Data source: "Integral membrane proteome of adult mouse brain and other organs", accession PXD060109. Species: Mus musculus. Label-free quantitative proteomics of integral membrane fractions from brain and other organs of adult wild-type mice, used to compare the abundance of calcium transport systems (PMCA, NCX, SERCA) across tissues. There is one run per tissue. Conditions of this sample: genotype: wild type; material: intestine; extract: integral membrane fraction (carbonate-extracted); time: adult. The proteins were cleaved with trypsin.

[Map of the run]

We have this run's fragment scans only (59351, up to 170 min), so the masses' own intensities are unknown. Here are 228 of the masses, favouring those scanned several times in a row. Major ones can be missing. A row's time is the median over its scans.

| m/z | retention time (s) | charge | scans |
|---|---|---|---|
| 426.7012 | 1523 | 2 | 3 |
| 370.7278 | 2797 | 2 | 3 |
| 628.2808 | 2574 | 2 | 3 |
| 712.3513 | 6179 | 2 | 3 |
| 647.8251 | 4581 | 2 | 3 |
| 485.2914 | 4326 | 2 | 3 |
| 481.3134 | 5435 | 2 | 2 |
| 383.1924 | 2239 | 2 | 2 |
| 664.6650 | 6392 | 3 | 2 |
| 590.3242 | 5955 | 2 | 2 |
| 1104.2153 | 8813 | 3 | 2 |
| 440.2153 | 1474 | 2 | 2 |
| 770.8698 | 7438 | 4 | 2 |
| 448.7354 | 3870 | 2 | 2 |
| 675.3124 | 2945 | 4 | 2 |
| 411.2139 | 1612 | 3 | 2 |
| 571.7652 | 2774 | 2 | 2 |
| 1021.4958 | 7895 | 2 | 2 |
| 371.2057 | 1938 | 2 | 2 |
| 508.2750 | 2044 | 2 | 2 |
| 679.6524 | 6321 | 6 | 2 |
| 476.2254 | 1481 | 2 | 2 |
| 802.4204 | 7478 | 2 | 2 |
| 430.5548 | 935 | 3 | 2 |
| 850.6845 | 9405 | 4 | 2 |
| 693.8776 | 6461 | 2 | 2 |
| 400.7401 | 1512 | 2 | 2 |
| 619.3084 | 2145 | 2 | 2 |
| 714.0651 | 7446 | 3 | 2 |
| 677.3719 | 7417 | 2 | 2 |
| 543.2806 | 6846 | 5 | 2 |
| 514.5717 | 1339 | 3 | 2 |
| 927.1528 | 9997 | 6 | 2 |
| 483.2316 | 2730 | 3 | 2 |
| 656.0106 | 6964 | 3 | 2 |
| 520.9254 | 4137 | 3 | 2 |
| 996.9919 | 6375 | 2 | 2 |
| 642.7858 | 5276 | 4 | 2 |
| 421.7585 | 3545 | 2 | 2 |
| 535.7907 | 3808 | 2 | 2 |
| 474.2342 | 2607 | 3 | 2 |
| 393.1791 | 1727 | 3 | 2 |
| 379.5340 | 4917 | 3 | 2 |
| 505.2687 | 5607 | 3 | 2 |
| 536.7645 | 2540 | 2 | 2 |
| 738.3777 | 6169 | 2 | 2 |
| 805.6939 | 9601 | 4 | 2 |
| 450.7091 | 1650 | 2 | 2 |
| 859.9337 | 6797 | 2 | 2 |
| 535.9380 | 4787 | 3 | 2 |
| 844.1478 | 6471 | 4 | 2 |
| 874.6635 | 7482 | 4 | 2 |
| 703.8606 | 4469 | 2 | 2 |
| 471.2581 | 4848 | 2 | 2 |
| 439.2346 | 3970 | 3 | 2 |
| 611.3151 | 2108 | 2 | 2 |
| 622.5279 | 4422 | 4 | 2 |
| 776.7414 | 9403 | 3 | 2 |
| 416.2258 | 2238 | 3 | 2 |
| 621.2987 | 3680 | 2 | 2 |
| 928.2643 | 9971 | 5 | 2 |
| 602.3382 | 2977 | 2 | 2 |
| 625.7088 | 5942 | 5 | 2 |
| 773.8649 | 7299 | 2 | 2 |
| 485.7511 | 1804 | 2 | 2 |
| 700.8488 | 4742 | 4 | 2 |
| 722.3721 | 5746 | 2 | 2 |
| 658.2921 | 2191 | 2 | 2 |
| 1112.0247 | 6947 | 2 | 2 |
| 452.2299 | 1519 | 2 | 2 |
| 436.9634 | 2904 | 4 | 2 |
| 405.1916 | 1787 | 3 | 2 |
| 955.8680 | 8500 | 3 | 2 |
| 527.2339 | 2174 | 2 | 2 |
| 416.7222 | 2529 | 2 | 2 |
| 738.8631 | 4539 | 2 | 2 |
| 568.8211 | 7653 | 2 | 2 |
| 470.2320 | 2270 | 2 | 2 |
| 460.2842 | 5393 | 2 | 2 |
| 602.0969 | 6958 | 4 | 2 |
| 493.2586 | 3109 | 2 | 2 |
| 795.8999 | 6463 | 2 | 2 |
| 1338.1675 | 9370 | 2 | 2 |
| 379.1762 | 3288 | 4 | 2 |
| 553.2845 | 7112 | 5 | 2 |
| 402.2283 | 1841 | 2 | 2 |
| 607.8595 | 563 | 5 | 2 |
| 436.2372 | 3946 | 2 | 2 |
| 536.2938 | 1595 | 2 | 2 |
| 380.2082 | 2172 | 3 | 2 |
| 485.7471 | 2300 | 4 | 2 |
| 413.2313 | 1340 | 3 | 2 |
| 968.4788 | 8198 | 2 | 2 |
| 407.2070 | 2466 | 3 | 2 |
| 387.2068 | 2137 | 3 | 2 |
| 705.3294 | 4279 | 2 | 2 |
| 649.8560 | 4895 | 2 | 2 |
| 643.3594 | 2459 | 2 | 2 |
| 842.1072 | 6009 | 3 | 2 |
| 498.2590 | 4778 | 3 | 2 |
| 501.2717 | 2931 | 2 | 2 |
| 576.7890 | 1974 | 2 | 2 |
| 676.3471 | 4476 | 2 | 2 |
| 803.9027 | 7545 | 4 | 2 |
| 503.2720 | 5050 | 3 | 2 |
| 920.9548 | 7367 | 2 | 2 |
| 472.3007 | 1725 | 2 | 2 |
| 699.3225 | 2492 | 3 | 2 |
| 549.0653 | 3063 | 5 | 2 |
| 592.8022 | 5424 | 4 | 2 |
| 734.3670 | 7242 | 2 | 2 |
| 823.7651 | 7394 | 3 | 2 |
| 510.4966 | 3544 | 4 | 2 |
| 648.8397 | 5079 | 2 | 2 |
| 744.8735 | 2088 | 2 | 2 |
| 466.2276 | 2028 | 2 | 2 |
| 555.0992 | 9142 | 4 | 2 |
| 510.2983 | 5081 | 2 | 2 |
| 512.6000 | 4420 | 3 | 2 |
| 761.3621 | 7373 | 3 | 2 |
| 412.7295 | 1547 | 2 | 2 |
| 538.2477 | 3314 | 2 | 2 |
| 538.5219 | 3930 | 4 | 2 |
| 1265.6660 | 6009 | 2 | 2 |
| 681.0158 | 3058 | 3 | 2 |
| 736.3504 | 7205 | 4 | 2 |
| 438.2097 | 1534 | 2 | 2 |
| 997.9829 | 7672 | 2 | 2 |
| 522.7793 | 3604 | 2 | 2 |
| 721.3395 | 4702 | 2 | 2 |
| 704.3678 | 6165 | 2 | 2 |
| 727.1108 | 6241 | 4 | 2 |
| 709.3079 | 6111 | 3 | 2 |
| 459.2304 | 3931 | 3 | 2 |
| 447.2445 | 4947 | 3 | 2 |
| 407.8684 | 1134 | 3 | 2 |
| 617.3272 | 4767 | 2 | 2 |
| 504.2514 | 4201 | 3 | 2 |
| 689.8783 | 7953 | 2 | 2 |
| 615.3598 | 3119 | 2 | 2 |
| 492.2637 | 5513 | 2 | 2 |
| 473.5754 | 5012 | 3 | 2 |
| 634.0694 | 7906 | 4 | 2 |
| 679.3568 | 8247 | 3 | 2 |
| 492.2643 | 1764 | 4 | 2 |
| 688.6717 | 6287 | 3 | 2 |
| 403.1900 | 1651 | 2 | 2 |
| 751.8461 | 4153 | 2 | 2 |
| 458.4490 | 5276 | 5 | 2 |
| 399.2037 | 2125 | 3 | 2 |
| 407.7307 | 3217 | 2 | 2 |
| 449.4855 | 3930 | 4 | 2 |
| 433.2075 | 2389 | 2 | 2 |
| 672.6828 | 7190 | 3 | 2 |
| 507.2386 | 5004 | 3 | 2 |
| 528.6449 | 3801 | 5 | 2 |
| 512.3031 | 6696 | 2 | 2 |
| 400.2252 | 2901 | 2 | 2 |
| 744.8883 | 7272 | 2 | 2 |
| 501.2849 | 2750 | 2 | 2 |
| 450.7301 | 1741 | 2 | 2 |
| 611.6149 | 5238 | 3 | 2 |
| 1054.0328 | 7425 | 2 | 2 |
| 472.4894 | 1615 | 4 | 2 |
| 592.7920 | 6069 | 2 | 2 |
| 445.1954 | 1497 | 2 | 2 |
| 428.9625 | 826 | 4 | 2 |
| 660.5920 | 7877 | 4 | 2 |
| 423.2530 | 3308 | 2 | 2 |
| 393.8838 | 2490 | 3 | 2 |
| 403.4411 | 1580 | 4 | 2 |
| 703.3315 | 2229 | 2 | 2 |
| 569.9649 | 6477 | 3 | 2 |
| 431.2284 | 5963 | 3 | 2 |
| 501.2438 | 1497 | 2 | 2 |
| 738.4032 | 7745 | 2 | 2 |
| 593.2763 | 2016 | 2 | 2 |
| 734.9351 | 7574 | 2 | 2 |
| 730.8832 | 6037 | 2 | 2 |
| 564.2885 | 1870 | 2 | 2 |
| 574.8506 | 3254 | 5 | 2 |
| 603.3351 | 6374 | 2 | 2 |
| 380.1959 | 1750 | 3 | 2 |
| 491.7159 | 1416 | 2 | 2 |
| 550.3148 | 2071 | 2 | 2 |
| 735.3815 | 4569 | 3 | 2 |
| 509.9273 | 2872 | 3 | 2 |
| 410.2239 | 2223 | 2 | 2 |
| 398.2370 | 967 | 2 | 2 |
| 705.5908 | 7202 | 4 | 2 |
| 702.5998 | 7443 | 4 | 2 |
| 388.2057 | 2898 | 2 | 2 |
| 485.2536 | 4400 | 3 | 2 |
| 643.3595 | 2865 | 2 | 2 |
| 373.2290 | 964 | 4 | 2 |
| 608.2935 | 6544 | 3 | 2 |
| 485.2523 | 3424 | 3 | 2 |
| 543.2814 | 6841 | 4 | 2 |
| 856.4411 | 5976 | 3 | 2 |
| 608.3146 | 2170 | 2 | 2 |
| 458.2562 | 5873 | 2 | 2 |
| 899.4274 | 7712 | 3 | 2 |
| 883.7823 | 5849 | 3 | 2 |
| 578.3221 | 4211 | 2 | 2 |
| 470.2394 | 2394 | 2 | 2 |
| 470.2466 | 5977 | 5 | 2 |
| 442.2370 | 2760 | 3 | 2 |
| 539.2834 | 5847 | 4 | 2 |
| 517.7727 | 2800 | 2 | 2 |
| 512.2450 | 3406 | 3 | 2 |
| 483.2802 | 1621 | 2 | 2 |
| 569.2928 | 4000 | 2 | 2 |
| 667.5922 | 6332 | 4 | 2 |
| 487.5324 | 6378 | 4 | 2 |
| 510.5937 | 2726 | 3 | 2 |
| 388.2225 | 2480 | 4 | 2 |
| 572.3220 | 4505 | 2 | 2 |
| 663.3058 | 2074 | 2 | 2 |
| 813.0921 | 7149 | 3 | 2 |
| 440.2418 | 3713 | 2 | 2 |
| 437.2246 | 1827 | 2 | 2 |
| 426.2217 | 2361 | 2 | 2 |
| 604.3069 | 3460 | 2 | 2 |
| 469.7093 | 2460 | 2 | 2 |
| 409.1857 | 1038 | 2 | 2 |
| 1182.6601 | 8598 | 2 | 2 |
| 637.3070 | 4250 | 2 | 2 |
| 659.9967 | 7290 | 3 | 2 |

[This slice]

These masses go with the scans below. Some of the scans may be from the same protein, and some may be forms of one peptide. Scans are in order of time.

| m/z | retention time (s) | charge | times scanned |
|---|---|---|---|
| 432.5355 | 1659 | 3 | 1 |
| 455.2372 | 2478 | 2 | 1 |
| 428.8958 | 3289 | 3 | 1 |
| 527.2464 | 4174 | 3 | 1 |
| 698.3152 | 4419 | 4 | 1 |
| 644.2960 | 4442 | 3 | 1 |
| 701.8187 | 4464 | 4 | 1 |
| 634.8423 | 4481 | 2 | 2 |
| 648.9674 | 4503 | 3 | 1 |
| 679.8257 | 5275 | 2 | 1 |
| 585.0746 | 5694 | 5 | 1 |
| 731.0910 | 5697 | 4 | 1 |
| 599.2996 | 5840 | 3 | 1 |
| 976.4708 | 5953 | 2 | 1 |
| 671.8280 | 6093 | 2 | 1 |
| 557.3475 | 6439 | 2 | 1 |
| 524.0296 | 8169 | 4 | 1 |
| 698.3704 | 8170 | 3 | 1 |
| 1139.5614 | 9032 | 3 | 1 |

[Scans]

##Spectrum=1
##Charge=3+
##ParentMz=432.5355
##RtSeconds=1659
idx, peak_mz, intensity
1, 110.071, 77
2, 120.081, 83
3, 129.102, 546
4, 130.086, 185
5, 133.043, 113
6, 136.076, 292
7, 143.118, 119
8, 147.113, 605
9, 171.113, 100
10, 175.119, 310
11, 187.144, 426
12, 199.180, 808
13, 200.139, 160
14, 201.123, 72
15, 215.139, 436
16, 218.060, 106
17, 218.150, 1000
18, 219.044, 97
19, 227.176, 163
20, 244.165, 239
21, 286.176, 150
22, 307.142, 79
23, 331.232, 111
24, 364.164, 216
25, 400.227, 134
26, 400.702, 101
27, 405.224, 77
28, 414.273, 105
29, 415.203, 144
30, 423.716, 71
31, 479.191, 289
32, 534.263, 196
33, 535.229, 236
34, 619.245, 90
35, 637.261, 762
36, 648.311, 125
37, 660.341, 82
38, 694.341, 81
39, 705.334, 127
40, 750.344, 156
Peak annotations: no ion series assigned
First choice: none found

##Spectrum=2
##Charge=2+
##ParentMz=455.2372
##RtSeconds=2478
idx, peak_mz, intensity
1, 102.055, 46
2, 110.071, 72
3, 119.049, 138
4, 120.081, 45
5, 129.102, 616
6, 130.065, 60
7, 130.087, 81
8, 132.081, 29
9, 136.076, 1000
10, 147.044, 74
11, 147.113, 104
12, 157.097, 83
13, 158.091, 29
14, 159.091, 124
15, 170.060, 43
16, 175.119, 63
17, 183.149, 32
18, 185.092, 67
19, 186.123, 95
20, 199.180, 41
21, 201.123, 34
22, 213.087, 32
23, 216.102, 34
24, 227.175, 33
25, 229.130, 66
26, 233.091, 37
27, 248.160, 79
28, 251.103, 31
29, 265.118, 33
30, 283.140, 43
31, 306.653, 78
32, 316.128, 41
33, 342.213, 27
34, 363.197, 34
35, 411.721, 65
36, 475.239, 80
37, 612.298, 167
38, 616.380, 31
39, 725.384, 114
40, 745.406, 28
Peak annotations:
| m/z | ion |
|---|---|
| 612.298 | y4 |
| 159.091 | immonium W |
| 725.384 | y5 |
| 157.097 | a2 |
| 475.239 | y3 |
| 306.653 | y4 2+ |
| 110.071 | immonium H |
| 185.092 | b2 |
| 411.721 | y6 2+ |
| 175.119 | y1 |
| 363.197 | y5 2+ |
| 158.091 | y1-NH3 |
First choice: SPLHNWR
Conf.: high, 99%

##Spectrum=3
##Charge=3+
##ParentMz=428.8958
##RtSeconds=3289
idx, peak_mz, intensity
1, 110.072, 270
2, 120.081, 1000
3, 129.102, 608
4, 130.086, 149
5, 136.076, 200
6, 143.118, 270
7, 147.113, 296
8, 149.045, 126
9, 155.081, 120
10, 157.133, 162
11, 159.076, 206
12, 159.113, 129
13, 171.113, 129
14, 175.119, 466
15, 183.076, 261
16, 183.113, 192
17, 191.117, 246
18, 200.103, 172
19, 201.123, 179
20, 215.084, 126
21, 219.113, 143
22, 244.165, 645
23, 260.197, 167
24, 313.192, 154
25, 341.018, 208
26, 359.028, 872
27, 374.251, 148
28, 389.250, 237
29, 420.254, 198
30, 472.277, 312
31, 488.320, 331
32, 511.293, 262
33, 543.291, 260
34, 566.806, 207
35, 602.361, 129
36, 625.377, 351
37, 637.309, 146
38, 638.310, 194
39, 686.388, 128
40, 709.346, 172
Peak annotations:
| m/z | ion |
|---|---|
| 175.119 | y1 |
| 625.377 | y5 |
| 488.320 | y4 |
| 110.072 | immonium H |
| 511.293 | y9-CH4SO 2+ |
| 183.076 | b2-NH3 |
| 543.291 | y9 2+ |
| 389.250 | y3 |
| 200.103 | b2 |
| 313.192 | y5 2+ |
First choice: AQAEM[+15.9949]LHVLTR
Conf.: high, 99%

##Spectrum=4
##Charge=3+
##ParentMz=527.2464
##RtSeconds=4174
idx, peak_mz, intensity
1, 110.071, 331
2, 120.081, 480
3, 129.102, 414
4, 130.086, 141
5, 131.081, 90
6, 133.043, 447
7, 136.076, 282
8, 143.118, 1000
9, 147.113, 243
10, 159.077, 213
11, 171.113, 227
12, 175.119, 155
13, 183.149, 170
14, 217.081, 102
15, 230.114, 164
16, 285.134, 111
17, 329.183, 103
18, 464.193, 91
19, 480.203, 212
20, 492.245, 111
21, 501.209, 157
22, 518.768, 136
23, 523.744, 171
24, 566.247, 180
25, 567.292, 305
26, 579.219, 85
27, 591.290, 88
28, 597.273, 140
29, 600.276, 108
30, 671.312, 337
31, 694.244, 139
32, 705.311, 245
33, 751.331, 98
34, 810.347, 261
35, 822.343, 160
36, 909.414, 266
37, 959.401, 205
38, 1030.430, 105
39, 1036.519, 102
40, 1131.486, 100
Peak annotations:
| m/z | ion |
|---|---|
| 143.118 | a2 |
| 120.081 | immonium F |
| 133.043 | immonium C(cam) |
| 129.102 | y1-H2O |
| 671.312 | b6 |
| 110.071 | immonium H |
| 909.414 | y7 |
| 810.347 | y6 |
| 705.311 | y11 2+ |
| 147.113 | y1 |
| 171.113 | b2 |
| 523.744 | y8 2+ |
| 501.209 | SEFH internal |
| 130.086 | y1-NH3 |
| 597.273 | y9 2+ |
| 285.134 | FH internal |
| 217.081 | SE internal |
First choice: AVSEFHVC[+57.0215]C[+57.0215]ETLK
Conf.: high, 99%

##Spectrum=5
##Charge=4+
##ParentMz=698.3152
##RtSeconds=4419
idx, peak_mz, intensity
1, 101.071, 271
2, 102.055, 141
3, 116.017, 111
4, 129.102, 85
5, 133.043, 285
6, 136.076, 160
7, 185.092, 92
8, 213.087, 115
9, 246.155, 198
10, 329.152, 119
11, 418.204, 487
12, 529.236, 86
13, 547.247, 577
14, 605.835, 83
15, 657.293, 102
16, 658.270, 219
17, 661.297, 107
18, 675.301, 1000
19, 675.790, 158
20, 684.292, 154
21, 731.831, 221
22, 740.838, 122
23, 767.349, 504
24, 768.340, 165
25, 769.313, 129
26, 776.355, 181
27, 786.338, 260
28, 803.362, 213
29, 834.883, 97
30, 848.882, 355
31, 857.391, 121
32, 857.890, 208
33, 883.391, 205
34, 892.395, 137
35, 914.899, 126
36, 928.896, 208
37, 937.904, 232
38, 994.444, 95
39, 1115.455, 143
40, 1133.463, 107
Peak annotations:
| m/z | ion |
|---|---|
| 675.301 | y6 |
| 547.247 | y5 |
| 767.349 | b14-H2O 2+ |
| 418.204 | y4 |
| 848.882 | b15-H2O 2+ |
| 133.043 | immonium C(cam) |
| 101.071 | immonium Q |
| 786.338 | y7-NH3 |
| 937.904 | b16 2+ |
| 731.831 | b13-H2O 2+ |
| 658.270 | y6-NH3 |
| 803.362 | y7 |
| 928.896 | b16-H2O 2+ |
| 857.890 | b15 2+ |
| 246.155 | y2 |
| 776.355 | b14 2+ |
| 136.076 | immonium Y |
| 675.790 | b12-NH3 2+ |
| 684.292 | b12 2+ |
| 1115.455 | b10-H2O |
| 102.055 | a1 |
| 740.838 | b13 2+ |
| 329.152 | y6-H2O 2+ |
| 213.087 | b2-H2O |
| 1133.463 | b10 |
| 657.293 | y6-H2O |
| 994.444 | b17 2+ |
| 529.236 | y5-H2O |
First choice: ETETQDRGSEPHLAYC[+57.0215]LQQEGDRA
Conf.: fairly high, 90%

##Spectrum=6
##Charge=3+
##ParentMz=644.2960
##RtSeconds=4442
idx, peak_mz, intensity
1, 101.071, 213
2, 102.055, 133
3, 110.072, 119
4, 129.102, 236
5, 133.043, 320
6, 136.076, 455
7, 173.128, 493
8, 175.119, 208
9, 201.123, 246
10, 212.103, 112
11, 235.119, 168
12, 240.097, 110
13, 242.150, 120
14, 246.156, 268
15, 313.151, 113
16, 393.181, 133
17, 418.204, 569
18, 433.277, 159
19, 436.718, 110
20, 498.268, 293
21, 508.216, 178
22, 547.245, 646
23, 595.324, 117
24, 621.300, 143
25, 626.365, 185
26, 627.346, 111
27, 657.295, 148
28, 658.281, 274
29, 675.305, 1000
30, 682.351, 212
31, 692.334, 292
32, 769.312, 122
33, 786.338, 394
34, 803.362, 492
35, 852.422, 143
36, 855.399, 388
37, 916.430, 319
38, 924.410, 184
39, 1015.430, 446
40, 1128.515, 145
Compared with scan 5, this peptide measures about 859.37 Da lighter. Shared peaks include that scan's y2, y4, y5, y6 and y7.
Peak annotations:
| m/z | ion |
|---|---|
| 675.305 | y6 |
| 547.245 | y5 |
| 418.204 | y4 |
| 803.362 | y7 |
| 136.076 | immonium Y |
| 1015.430 | b9 |
| 786.338 | y7-NH3 |
| 855.399 | b8 |
| 133.043 | immonium C(cam) |
| 692.334 | b7 |
| 658.281 | y6-NH3 |
| 246.156 | y2 |
| 101.071 | immonium Q |
| 508.216 | b5 |
| 235.119 | PH internal |
| 657.295 | y6-H2O |
| 1128.515 | b10 |
| 621.300 | b6 |
| 393.181 | y7-H2O 2+ |
| 102.055 | immonium E |
| 242.150 | LQ internal |
| 110.072 | immonium H |
First choice: GSEPHLAYC[+57.0215]LQQEGDRA
Conf.: high, 99%

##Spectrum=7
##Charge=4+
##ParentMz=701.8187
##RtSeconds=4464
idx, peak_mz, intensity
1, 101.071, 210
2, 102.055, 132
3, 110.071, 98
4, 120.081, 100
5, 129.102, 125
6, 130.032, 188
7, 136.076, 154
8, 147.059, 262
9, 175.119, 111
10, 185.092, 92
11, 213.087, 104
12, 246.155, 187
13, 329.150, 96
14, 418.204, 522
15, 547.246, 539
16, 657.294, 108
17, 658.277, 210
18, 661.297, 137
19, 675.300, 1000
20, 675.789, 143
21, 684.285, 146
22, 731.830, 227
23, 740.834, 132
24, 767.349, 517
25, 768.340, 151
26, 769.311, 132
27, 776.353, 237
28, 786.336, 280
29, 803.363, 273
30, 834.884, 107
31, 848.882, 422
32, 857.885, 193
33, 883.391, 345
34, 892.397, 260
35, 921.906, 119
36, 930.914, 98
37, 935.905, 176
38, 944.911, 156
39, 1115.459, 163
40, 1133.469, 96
Relative to scan 5, this peptide measures about 14.01 Da heavier. Recurring here: scan 5's b13 2+, b14 2+, b15 2+, y2, y4, y5, y6 and y7. Shifted by that mass, divided by the ion's charge: scan 5's b16 2+ to 944.911.
Peak annotations:
| m/z | ion |
|---|---|
| 675.300 | y6 |
| 547.246 | y5 |
| 418.204 | y4 |
| 767.349 | b14-H2O 2+ |
| 848.882 | b15-H2O 2+ |
| 786.336 | y7-NH3 |
| 803.363 | y7 |
| 776.353 | b14 2+ |
| 731.830 | b13-H2O 2+ |
| 101.071 | immonium Q |
| 658.277 | y6-NH3 |
| 857.885 | b15 2+ |
| 246.155 | y2 |
| 935.905 | b16-H2O 2+ |
| 1115.459 | b10-H2O |
| 944.911 | b16 2+ |
| 136.076 | immonium Y |
| 102.055 | a1 |
| 740.834 | b13 2+ |
| 657.294 | y6-H2O |
| 213.087 | b2-H2O |
| 110.071 | immonium H |
| 1133.469 | b10 |
| 329.150 | y6-H2O 2+ |
First choice: ETETQDRGSEPHLAYC[+71.0371]LQQEGDRA
Conf.: fairly high, 90%

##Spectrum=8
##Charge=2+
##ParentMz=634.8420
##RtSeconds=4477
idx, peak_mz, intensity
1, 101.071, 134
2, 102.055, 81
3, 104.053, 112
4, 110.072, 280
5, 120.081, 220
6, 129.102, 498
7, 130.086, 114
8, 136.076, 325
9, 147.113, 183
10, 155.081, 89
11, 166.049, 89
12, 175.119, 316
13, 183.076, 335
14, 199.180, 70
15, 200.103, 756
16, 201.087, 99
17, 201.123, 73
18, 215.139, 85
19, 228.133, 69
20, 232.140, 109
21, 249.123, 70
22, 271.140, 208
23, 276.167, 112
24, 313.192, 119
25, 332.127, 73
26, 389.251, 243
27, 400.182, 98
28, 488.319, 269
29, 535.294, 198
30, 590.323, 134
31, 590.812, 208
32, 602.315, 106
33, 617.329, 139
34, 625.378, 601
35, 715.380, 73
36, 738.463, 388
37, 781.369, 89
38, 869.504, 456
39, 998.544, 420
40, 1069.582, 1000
Against scan 3, this peptide measures about 16.00 Da lighter. The peaks in common include that scan's b2, y1, y3, y4, y5 and y5 2+. Shifted by that mass, divided by the ion's charge: scan 3's y9 2+ to 535.294.
Peak annotations:
| m/z | ion |
|---|---|
| 1069.582 | y9 |
| 200.103 | b2 |
| 625.378 | y5 |
| 869.504 | y7 |
| 998.544 | y8 |
| 738.463 | y6 |
| 183.076 | b2-NH3 |
| 175.119 | y1 |
| 110.072 | immonium H |
| 488.319 | y4 |
| 389.251 | y3 |
| 590.812 | y10-NH3 2+ |
| 271.140 | b3 |
| 535.294 | y9 2+ |
| 101.071 | immonium Q |
| 590.323 | y10-H2O 2+ |
| 313.192 | y5 2+ |
| 276.167 | y2 |
| 104.053 | immonium M |
| 201.087 | AE internal |
| 400.182 | b4 |
| 781.369 | b7 |
| 215.139 | LT internal |
| 102.055 | immonium E |
| 332.127 | AEM internal |
First choice: AQAEMLHVLTR
Conf.: high, 99%

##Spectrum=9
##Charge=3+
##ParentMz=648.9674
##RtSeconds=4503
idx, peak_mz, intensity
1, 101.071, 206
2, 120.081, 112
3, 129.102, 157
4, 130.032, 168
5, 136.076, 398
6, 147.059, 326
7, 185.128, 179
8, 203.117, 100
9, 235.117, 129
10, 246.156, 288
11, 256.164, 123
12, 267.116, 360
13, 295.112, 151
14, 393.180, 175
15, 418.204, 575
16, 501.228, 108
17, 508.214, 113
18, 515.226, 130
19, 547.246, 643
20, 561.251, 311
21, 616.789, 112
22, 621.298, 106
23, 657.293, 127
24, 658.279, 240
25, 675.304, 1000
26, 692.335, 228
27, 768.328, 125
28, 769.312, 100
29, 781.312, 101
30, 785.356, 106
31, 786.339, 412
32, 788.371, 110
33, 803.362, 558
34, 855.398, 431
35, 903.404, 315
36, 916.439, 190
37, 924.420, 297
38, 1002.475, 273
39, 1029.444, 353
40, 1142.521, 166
Relative to scan 6, the neutral mass is about 14.01 Da heavier. The peaks in common include that scan's b6, b7, b8, y2, y4, y5, y6 and y7. Moved by the same mass: scan 6's b9 to 1029.444, b10 to 1142.521.
Peak annotations:
| m/z | ion |
|---|---|
| 675.304 | y6 |
| 547.246 | y5 |
| 418.204 | y4 |
| 803.362 | y7 |
| 855.398 | b8 |
| 786.339 | y7-NH3 |
| 136.076 | immonium Y |
| 1029.444 | b9 |
| 246.156 | y2 |
| 658.279 | y6-NH3 |
| 692.335 | b7 |
| 101.071 | immonium Q |
| 916.439 | y8 |
| 185.128 | LA internal |
| 393.180 | y7-H2O 2+ |
| 1142.521 | b10 |
| 515.226 | b9 2+ |
| 235.117 | PH internal |
| 657.293 | y6-H2O |
| 508.214 | b5 |
| 785.356 | y7-H2O |
| 621.298 | b6 |
First choice: GSEPHLAYC[+71.0371]LQQEGDRA
Conf.: fairly high, 90%

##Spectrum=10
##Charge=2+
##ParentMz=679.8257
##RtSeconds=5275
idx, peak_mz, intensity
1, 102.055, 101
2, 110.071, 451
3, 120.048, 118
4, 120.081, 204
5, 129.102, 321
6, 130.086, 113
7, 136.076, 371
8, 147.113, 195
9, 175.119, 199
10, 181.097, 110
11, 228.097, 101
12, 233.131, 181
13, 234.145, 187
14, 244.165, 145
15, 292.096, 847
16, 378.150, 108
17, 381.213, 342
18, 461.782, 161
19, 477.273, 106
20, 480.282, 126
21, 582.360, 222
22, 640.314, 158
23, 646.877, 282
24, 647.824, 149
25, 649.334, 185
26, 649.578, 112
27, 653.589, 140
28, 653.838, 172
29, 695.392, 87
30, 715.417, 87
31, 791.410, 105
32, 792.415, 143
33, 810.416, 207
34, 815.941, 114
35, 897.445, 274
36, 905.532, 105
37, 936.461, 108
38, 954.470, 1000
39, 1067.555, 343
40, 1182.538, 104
Peak annotations:
| m/z | ion |
|---|---|
| 954.470 | y9 |
| 292.096 | b3 |
| 1067.555 | y10 |
| 381.213 | y3 |
| 129.102 | y1-H2O |
| 897.445 | y8 |
| 810.416 | y7 |
| 120.081 | immonium F |
| 147.113 | y1 |
| 234.145 | y2 |
| 640.314 | y5 |
| 647.824 | parent-CH4SO 2+ |
| 480.282 | y4 |
| 130.086 | y1-NH3 |
| 936.461 | y9-H2O |
| 228.097 | b3-CH4SO |
First choice: SGM[+15.9949]IGSGLC[+57.0215]VFSK
Conf.: high, 99%

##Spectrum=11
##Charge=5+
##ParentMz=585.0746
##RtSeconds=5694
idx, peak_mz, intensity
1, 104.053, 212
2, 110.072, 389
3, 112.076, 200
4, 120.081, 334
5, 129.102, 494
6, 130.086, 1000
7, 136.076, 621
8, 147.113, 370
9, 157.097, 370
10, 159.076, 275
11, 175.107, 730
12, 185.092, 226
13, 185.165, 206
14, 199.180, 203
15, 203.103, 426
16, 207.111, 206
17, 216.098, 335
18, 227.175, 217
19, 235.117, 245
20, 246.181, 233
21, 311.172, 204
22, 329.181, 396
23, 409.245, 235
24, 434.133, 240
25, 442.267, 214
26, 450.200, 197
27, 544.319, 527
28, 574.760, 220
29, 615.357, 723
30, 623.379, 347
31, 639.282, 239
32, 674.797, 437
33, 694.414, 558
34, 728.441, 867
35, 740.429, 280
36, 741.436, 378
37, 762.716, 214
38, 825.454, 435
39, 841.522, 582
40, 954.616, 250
Peak annotations:
| m/z | ion |
|---|---|
| 130.086 | y1-NH3 |
| 175.107 | a2 |
| 136.076 | immonium Y |
| 694.414 | y6 |
| 129.102 | y1-H2O |
| 825.454 | y7 |
| 203.103 | b2 |
| 110.072 | immonium H |
| 147.113 | y1 |
| 623.379 | y5 |
| 120.081 | immonium F |
| 159.076 | TG internal |
| 235.117 | PH internal |
| 434.133 | TGC[+57.0215]D internal |
| 409.245 | y3 |
| 246.181 | y2 |
| 185.092 | b2-H2O |
| 762.716 | y20 3+ |
| 104.053 | immonium M |
First choice: TTTGC[+57.0215]DPHSDKPFSDHEALMATLYVK
Conf.: fairly high, 90%

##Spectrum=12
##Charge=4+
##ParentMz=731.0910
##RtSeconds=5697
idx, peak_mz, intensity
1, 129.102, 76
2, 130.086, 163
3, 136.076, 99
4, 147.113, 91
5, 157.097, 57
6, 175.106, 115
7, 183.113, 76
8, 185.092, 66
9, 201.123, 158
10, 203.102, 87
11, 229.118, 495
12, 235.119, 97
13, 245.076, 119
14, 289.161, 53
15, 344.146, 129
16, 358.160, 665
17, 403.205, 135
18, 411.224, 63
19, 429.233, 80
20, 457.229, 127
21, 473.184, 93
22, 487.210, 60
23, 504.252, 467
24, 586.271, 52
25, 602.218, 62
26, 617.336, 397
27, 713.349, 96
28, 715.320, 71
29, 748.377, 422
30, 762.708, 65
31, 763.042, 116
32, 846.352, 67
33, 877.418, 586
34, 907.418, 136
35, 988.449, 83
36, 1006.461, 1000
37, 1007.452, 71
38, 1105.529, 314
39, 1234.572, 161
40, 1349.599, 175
The same neutral mass as scan 11, at another charge and at about the same time. Recurring here: scan 11's b2, y1 and y20 3+.
Peak annotations:
| m/z | ion |
|---|---|
| 130.086 | y1-NH3 |
| 763.042 | y20 3+ M+1 |
| 175.106 | a2 |
| 136.076 | immonium Y |
| 147.113 | y1 |
| 203.102 | b2 |
| 129.102 | y1-H2O |
| 185.092 | b2-H2O |
| 762.708 | y20 3+ |
First choice: TTTGC[+57.0215]DPHSDKPFSDHEALMATLYVK
Conf.: low, 60%
Probable second peptide in the scan: IDEVEEMLTNNR/2 at m/z 731.85, with b2 229.118, y2 289.161, b3 358.160, y3 403.205, b4 457.229, y4 504.252, b5 586.271, y5 617.336, y6 748.377, b7 846.352, y7 877.418, y8 1006.461, y9 1105.529, y10 1234.572, y11 1349.599

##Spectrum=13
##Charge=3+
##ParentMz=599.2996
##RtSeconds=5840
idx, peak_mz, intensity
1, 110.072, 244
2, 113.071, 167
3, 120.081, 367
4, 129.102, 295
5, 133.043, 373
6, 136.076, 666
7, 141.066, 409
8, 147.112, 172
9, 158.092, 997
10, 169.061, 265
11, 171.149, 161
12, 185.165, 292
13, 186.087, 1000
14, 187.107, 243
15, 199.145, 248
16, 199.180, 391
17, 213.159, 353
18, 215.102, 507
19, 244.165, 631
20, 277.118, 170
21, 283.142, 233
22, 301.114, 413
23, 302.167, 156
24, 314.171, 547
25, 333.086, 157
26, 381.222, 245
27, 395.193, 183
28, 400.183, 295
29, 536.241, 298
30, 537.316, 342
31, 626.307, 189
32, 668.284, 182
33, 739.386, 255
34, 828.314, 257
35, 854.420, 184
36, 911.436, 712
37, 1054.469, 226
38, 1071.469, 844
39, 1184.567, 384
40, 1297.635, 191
Peak annotations:
| m/z | ion |
|---|---|
| 186.087 | b2 |
| 158.092 | a2 |
| 1071.469 | y9 |
| 911.436 | y8 |
| 244.165 | y2 |
| 314.171 | DVV internal |
| 215.102 | DV internal |
| 301.114 | b3 |
| 133.043 | immonium C(cam) |
| 213.159 | VL internal |
| 536.241 | y9 2+ |
| 400.183 | b4 |
| 129.102 | y1-H2O |
| 185.165 | VL-CO internal |
| 169.061 | b2-NH3 |
| 739.386 | y6 |
| 199.145 | VV internal |
| 381.222 | y3 |
| 110.072 | immonium H |
| 187.107 | DV-CO internal |
| 1297.635 | y11 |
| 626.307 | y5 |
| 854.420 | y7 |
| 147.112 | y1 |
| 171.149 | VV-CO internal |
| 333.086 | C[+57.0215]GD internal |
First choice: NADVVLLC[+57.0215]GDLNMHPK
Conf.: high, 99%

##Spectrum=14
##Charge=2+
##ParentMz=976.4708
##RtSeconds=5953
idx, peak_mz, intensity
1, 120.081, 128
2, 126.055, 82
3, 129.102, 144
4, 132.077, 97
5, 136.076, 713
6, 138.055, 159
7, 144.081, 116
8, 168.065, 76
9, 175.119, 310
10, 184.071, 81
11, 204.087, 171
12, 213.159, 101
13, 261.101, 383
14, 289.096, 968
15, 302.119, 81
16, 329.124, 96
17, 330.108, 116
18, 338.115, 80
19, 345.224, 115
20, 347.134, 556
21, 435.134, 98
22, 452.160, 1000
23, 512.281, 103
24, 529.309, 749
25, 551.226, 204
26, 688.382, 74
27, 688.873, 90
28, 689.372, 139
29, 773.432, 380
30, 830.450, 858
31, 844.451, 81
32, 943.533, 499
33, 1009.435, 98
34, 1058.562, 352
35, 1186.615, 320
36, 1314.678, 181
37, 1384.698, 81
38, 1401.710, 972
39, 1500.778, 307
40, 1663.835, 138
Peak annotations:
| m/z | ion |
|---|---|
| 452.160 | b3 |
| 1401.710 | y13 |
| 289.096 | b2 |
| 830.450 | y8 |
| 529.309 | y5 |
| 136.076 | immonium Y |
| 943.533 | y9 |
| 261.101 | a2 |
| 773.432 | y7 |
| 1058.562 | y10 |
| 1186.615 | y11 |
| 175.119 | y1 |
| 1500.778 | y14 |
| 551.226 | b4 |
| 1314.678 | y12 |
| 1663.835 | y15 |
| 120.081 | immonium F |
| 345.224 | y3 |
| 512.281 | y5-NH3 |
| 435.134 | b3-NH3 |
| 338.115 | C[+71.0371]Y internal |
First choice: NC[+71.0371]YVSQQDLGPFPSGIR
Conf.: medium, 75%

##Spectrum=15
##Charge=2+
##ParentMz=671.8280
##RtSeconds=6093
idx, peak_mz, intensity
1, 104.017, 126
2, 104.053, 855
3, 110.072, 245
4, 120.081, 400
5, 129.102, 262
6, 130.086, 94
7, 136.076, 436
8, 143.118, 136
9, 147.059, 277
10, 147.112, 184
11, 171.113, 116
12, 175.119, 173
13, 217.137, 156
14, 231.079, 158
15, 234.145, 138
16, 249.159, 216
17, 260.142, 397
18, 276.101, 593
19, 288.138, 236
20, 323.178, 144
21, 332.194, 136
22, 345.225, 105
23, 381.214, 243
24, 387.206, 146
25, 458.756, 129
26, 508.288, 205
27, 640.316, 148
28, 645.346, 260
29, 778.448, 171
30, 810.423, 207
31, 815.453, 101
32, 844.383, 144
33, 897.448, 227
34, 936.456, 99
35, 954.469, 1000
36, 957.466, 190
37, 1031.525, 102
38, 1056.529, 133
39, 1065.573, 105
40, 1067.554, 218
Against scan 10, the neutral mass is about 16.00 Da lighter. Shared peaks include scan 10's y1, y2, y3, y5, y7, y8, y9 and y10. Shifted by that mass: that scan's b3 to 276.101.
Peak annotations:
| m/z | ion |
|---|---|
| 954.469 | y9 |
| 104.053 | immonium M |
| 276.101 | b3 |
| 120.081 | immonium F |
| 129.102 | y1-H2O |
| 381.214 | y3 |
| 897.448 | y8 |
| 1067.554 | y10 |
| 810.423 | y7 |
| 147.112 | y1 |
| 640.316 | y5 |
| 234.145 | y2 |
| 143.118 | IG-CO internal |
| 171.113 | IG internal |
| 936.456 | y9-H2O |
| 130.086 | y1-NH3 |
First choice: SGMIGSGLC[+57.0215]VFSK
Conf.: high, 99%

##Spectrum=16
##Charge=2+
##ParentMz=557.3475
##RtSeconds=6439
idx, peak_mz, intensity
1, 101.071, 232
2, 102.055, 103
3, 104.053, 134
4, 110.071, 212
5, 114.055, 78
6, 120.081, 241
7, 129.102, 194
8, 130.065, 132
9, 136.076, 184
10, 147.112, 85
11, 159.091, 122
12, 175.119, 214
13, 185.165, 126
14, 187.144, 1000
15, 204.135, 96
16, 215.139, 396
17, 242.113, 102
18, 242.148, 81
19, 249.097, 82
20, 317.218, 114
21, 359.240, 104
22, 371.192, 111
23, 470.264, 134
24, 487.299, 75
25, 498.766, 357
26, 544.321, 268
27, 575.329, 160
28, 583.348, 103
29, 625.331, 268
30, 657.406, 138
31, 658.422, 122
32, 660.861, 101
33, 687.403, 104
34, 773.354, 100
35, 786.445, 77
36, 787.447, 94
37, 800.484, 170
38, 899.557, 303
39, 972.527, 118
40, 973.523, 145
Peak annotations:
| m/z | ion |
|---|---|
| 187.144 | a2 |
| 215.139 | b2 |
| 899.557 | y8 |
| 101.071 | immonium Q |
| 129.102 | y1-H2O |
| 800.484 | y7 |
| 470.264 | VLQE internal |
| 317.218 | y3 |
| 371.192 | LQE internal |
| 687.403 | y6 |
| 102.055 | immonium E |
| 204.135 | y2 |
| 147.112 | y1 |
First choice: TIVLQEIIGK
Conf.: high, 99%

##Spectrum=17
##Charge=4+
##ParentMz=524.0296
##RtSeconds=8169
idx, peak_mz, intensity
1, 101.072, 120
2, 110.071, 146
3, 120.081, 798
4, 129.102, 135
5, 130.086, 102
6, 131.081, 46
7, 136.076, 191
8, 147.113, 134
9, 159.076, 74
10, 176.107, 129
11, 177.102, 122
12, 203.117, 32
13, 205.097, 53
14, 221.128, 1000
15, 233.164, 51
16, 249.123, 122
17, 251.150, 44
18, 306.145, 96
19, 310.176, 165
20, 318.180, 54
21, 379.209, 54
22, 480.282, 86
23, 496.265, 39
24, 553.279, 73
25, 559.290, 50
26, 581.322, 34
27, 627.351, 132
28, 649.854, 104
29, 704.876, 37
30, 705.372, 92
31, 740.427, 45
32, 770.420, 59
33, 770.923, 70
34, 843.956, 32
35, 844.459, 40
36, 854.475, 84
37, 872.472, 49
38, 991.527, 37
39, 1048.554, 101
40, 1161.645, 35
Peak annotations:
| m/z | ion |
|---|---|
| 221.128 | a2 |
| 120.081 | immonium F |
| 136.076 | immonium Y |
| 310.176 | y2 |
| 110.071 | immonium H |
| 129.102 | y1-H2O |
| 147.113 | y1 |
| 627.351 | y5 |
| 249.123 | b2 |
| 177.102 | GF-CO internal |
| 101.072 | immonium Q |
| 649.854 | y11 2+ |
| 130.086 | y1-NH3 |
| 1048.554 | y9 |
| 306.145 | FTG internal |
| 705.372 | y12-NH3 2+ |
| 480.282 | y4 |
| 854.475 | y7 |
| 159.076 | TG internal |
| 770.923 | y13 2+ M+1 |
| 770.420 | y13 2+ |
| 318.180 | GFL internal |
| 379.209 | LQH internal |
| 205.097 | GF internal |
| 872.472 | y15 2+ |
| 131.081 | TG-CO internal |
| 740.427 | y6 |
| 251.150 | HL internal |
| 844.459 | y14 2+ M+1 |
| 496.265 | y8 2+ |
| 991.527 | y8 |
| 1161.645 | y10 |
| 581.322 | y10 2+ |
| 843.956 | y14 2+ |
First choice: TFTGFLQHLGHNLFGLYK
Conf.: high, 99%

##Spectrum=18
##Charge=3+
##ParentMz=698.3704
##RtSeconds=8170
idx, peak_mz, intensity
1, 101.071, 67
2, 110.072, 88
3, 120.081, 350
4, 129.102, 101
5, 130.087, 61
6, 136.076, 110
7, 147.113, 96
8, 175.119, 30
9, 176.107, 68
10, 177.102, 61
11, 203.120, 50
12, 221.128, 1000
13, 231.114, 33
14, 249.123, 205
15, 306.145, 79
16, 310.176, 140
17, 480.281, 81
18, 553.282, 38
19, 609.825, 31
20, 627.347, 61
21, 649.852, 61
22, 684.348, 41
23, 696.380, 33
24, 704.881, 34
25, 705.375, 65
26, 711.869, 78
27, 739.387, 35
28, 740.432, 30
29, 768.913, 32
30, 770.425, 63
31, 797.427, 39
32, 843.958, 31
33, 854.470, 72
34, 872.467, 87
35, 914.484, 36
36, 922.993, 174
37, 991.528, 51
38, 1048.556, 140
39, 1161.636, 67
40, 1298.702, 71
The same neutral mass as scan 17, in a different charge state and at about the same time. Shared peaks include that scan's y7, y8, y9, y10, y11 2+, y13 2+, y14 2+ and y15 2+.
Peak annotations:
| m/z | ion |
|---|---|
| 221.128 | a2 |
| 120.081 | immonium F |
| 249.123 | b2 |
| 922.993 | y16 2+ |
| 1048.556 | y9 |
| 310.176 | y2 |
| 136.076 | immonium Y |
| 129.102 | y1-H2O |
| 147.113 | y1 |
| 110.072 | immonium H |
| 872.467 | y15 2+ |
| 480.281 | y4 |
| 306.145 | FTG internal |
| 854.470 | y7 |
| 1298.702 | y11 |
| 1161.636 | y10 |
| 101.071 | immonium Q |
| 705.375 | y12-NH3 2+ |
| 770.425 | y13 2+ |
| 627.347 | y5 |
| 649.852 | y11 2+ |
| 130.087 | y1-NH3 |
| 991.528 | y8 |
| 914.484 | y16-NH3 2+ |
| 231.114 | b2-H2O |
| 843.958 | y14 2+ |
| 740.432 | y6 |
First choice: TFTGFLQHLGHNLFGLYK
Conf.: high, 99%

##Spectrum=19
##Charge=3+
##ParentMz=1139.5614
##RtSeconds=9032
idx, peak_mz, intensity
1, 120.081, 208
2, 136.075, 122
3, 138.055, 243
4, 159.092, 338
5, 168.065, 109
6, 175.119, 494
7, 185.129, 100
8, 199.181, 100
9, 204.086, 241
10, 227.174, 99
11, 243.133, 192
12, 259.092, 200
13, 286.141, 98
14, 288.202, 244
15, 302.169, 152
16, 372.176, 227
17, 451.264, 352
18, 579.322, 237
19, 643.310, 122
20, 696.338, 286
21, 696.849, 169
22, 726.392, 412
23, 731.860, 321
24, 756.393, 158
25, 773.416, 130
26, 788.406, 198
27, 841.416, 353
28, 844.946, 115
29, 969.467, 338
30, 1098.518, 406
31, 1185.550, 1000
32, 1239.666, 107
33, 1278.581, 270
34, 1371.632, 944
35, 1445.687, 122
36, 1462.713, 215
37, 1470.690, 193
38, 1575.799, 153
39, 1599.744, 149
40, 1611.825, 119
Peak annotations:
| m/z | ion |
|---|---|
| 1185.550 | y9 |
| 1371.632 | y10 |
| 175.119 | y1 |
| 726.392 | y5 |
| 1098.518 | y8 |
| 841.416 | y6 |
| 451.264 | y3 |
| 159.092 | immonium W |
| 969.467 | y7 |
| 1278.581 | b11 |
| 288.202 | y2 |
| 579.322 | y4 |
| 372.176 | LEE internal |
| 1462.713 | b13 |
| 120.081 | immonium F |
| 259.092 | EE internal |
| 1470.690 | y11 |
| 243.133 | LE internal |
| 756.393 | b7-NH3 |
| 1575.799 | b14 |
| 1599.744 | y12 |
| 773.416 | b7 |
| 136.075 | immonium Y |
| 1445.687 | b13-NH3 |
| 643.310 | b6-NH3 |
| 185.129 | LA internal |
| 199.181 | LL-CO internal |
| 227.174 | LL internal |
| 286.141 | b3 |
First choice: LGDFLNLENFDLALLEEVWSEQDFQYLR
Conf.: high, 99%

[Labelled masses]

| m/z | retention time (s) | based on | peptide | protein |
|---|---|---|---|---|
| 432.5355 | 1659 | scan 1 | unassigned | - |
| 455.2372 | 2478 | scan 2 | SPLHNWR | Itln1 |
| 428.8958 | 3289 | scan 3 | AQAEM[+15.9949]LHVLTR | Smpd2 |
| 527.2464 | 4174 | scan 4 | AVSEFHVC[+57.0215]C[+57.0215]ETLK | Smpd2 |
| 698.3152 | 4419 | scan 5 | ETETQDRGSEPHLAYC[+57.0215]LQQEGDRA | Smpd2 |
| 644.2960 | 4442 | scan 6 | GSEPHLAYC[+57.0215]LQQEGDRA | Smpd2 |
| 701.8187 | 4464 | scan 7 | ETETQDRGSEPHLAYC[+71.0371]LQQEGDRA | Smpd2 |
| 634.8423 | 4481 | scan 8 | AQAEMLHVLTR | Smpd2 |
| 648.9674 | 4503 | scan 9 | GSEPHLAYC[+71.0371]LQQEGDRA | Smpd2 |
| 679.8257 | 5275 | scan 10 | SGM[+15.9949]IGSGLC[+57.0215]VFSK | Smpd2 |
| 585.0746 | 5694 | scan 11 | TTTGC[+57.0215]DPHSDKPFSDHEALMATLYVK | Smpd2 |
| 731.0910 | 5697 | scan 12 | TTTGC[+57.0215]DPHSDKPFSDHEALMATLYVK (uncertain) | Smpd2, if the peptide is right |
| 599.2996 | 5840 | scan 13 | NADVVLLC[+57.0215]GDLNMHPK | Smpd2 |
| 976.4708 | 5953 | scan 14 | NC[+71.0371]YVSQQDLGPFPSGIR (uncertain) | Smpd2, if the peptide is right |
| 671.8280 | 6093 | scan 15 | SGMIGSGLC[+57.0215]VFSK | Smpd2 |
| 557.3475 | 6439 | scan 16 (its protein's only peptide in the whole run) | TIVLQEIIGK | Acvr1b (rests on one peptide) |
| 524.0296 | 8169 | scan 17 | TFTGFLQHLGHNLFGLYK | Itln1 |
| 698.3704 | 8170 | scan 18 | TFTGFLQHLGHNLFGLYK | Itln1 |
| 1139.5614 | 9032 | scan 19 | LGDFLNLENFDLALLEEVWSEQDFQYLR | Smpd2 |

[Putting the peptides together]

- Scans 2, 17 and 18: 2 peptides of Intelectin-1a (Itln1, O88310). These scans cover residues 156-162 and 171-188 of its 313 residues.
- Scans 3, 4, 5, 6, 7, 8, 9, 10, 11, 13, 15 and 19: 8 peptides of Sphingomyelin phosphodiesterase 2 (Smpd2, O70572). These scans cover residues 33-60, 75-87, 169-184, 244-282 and 385-419 of its 419 residues. Scans 12 and 14 may belong here too.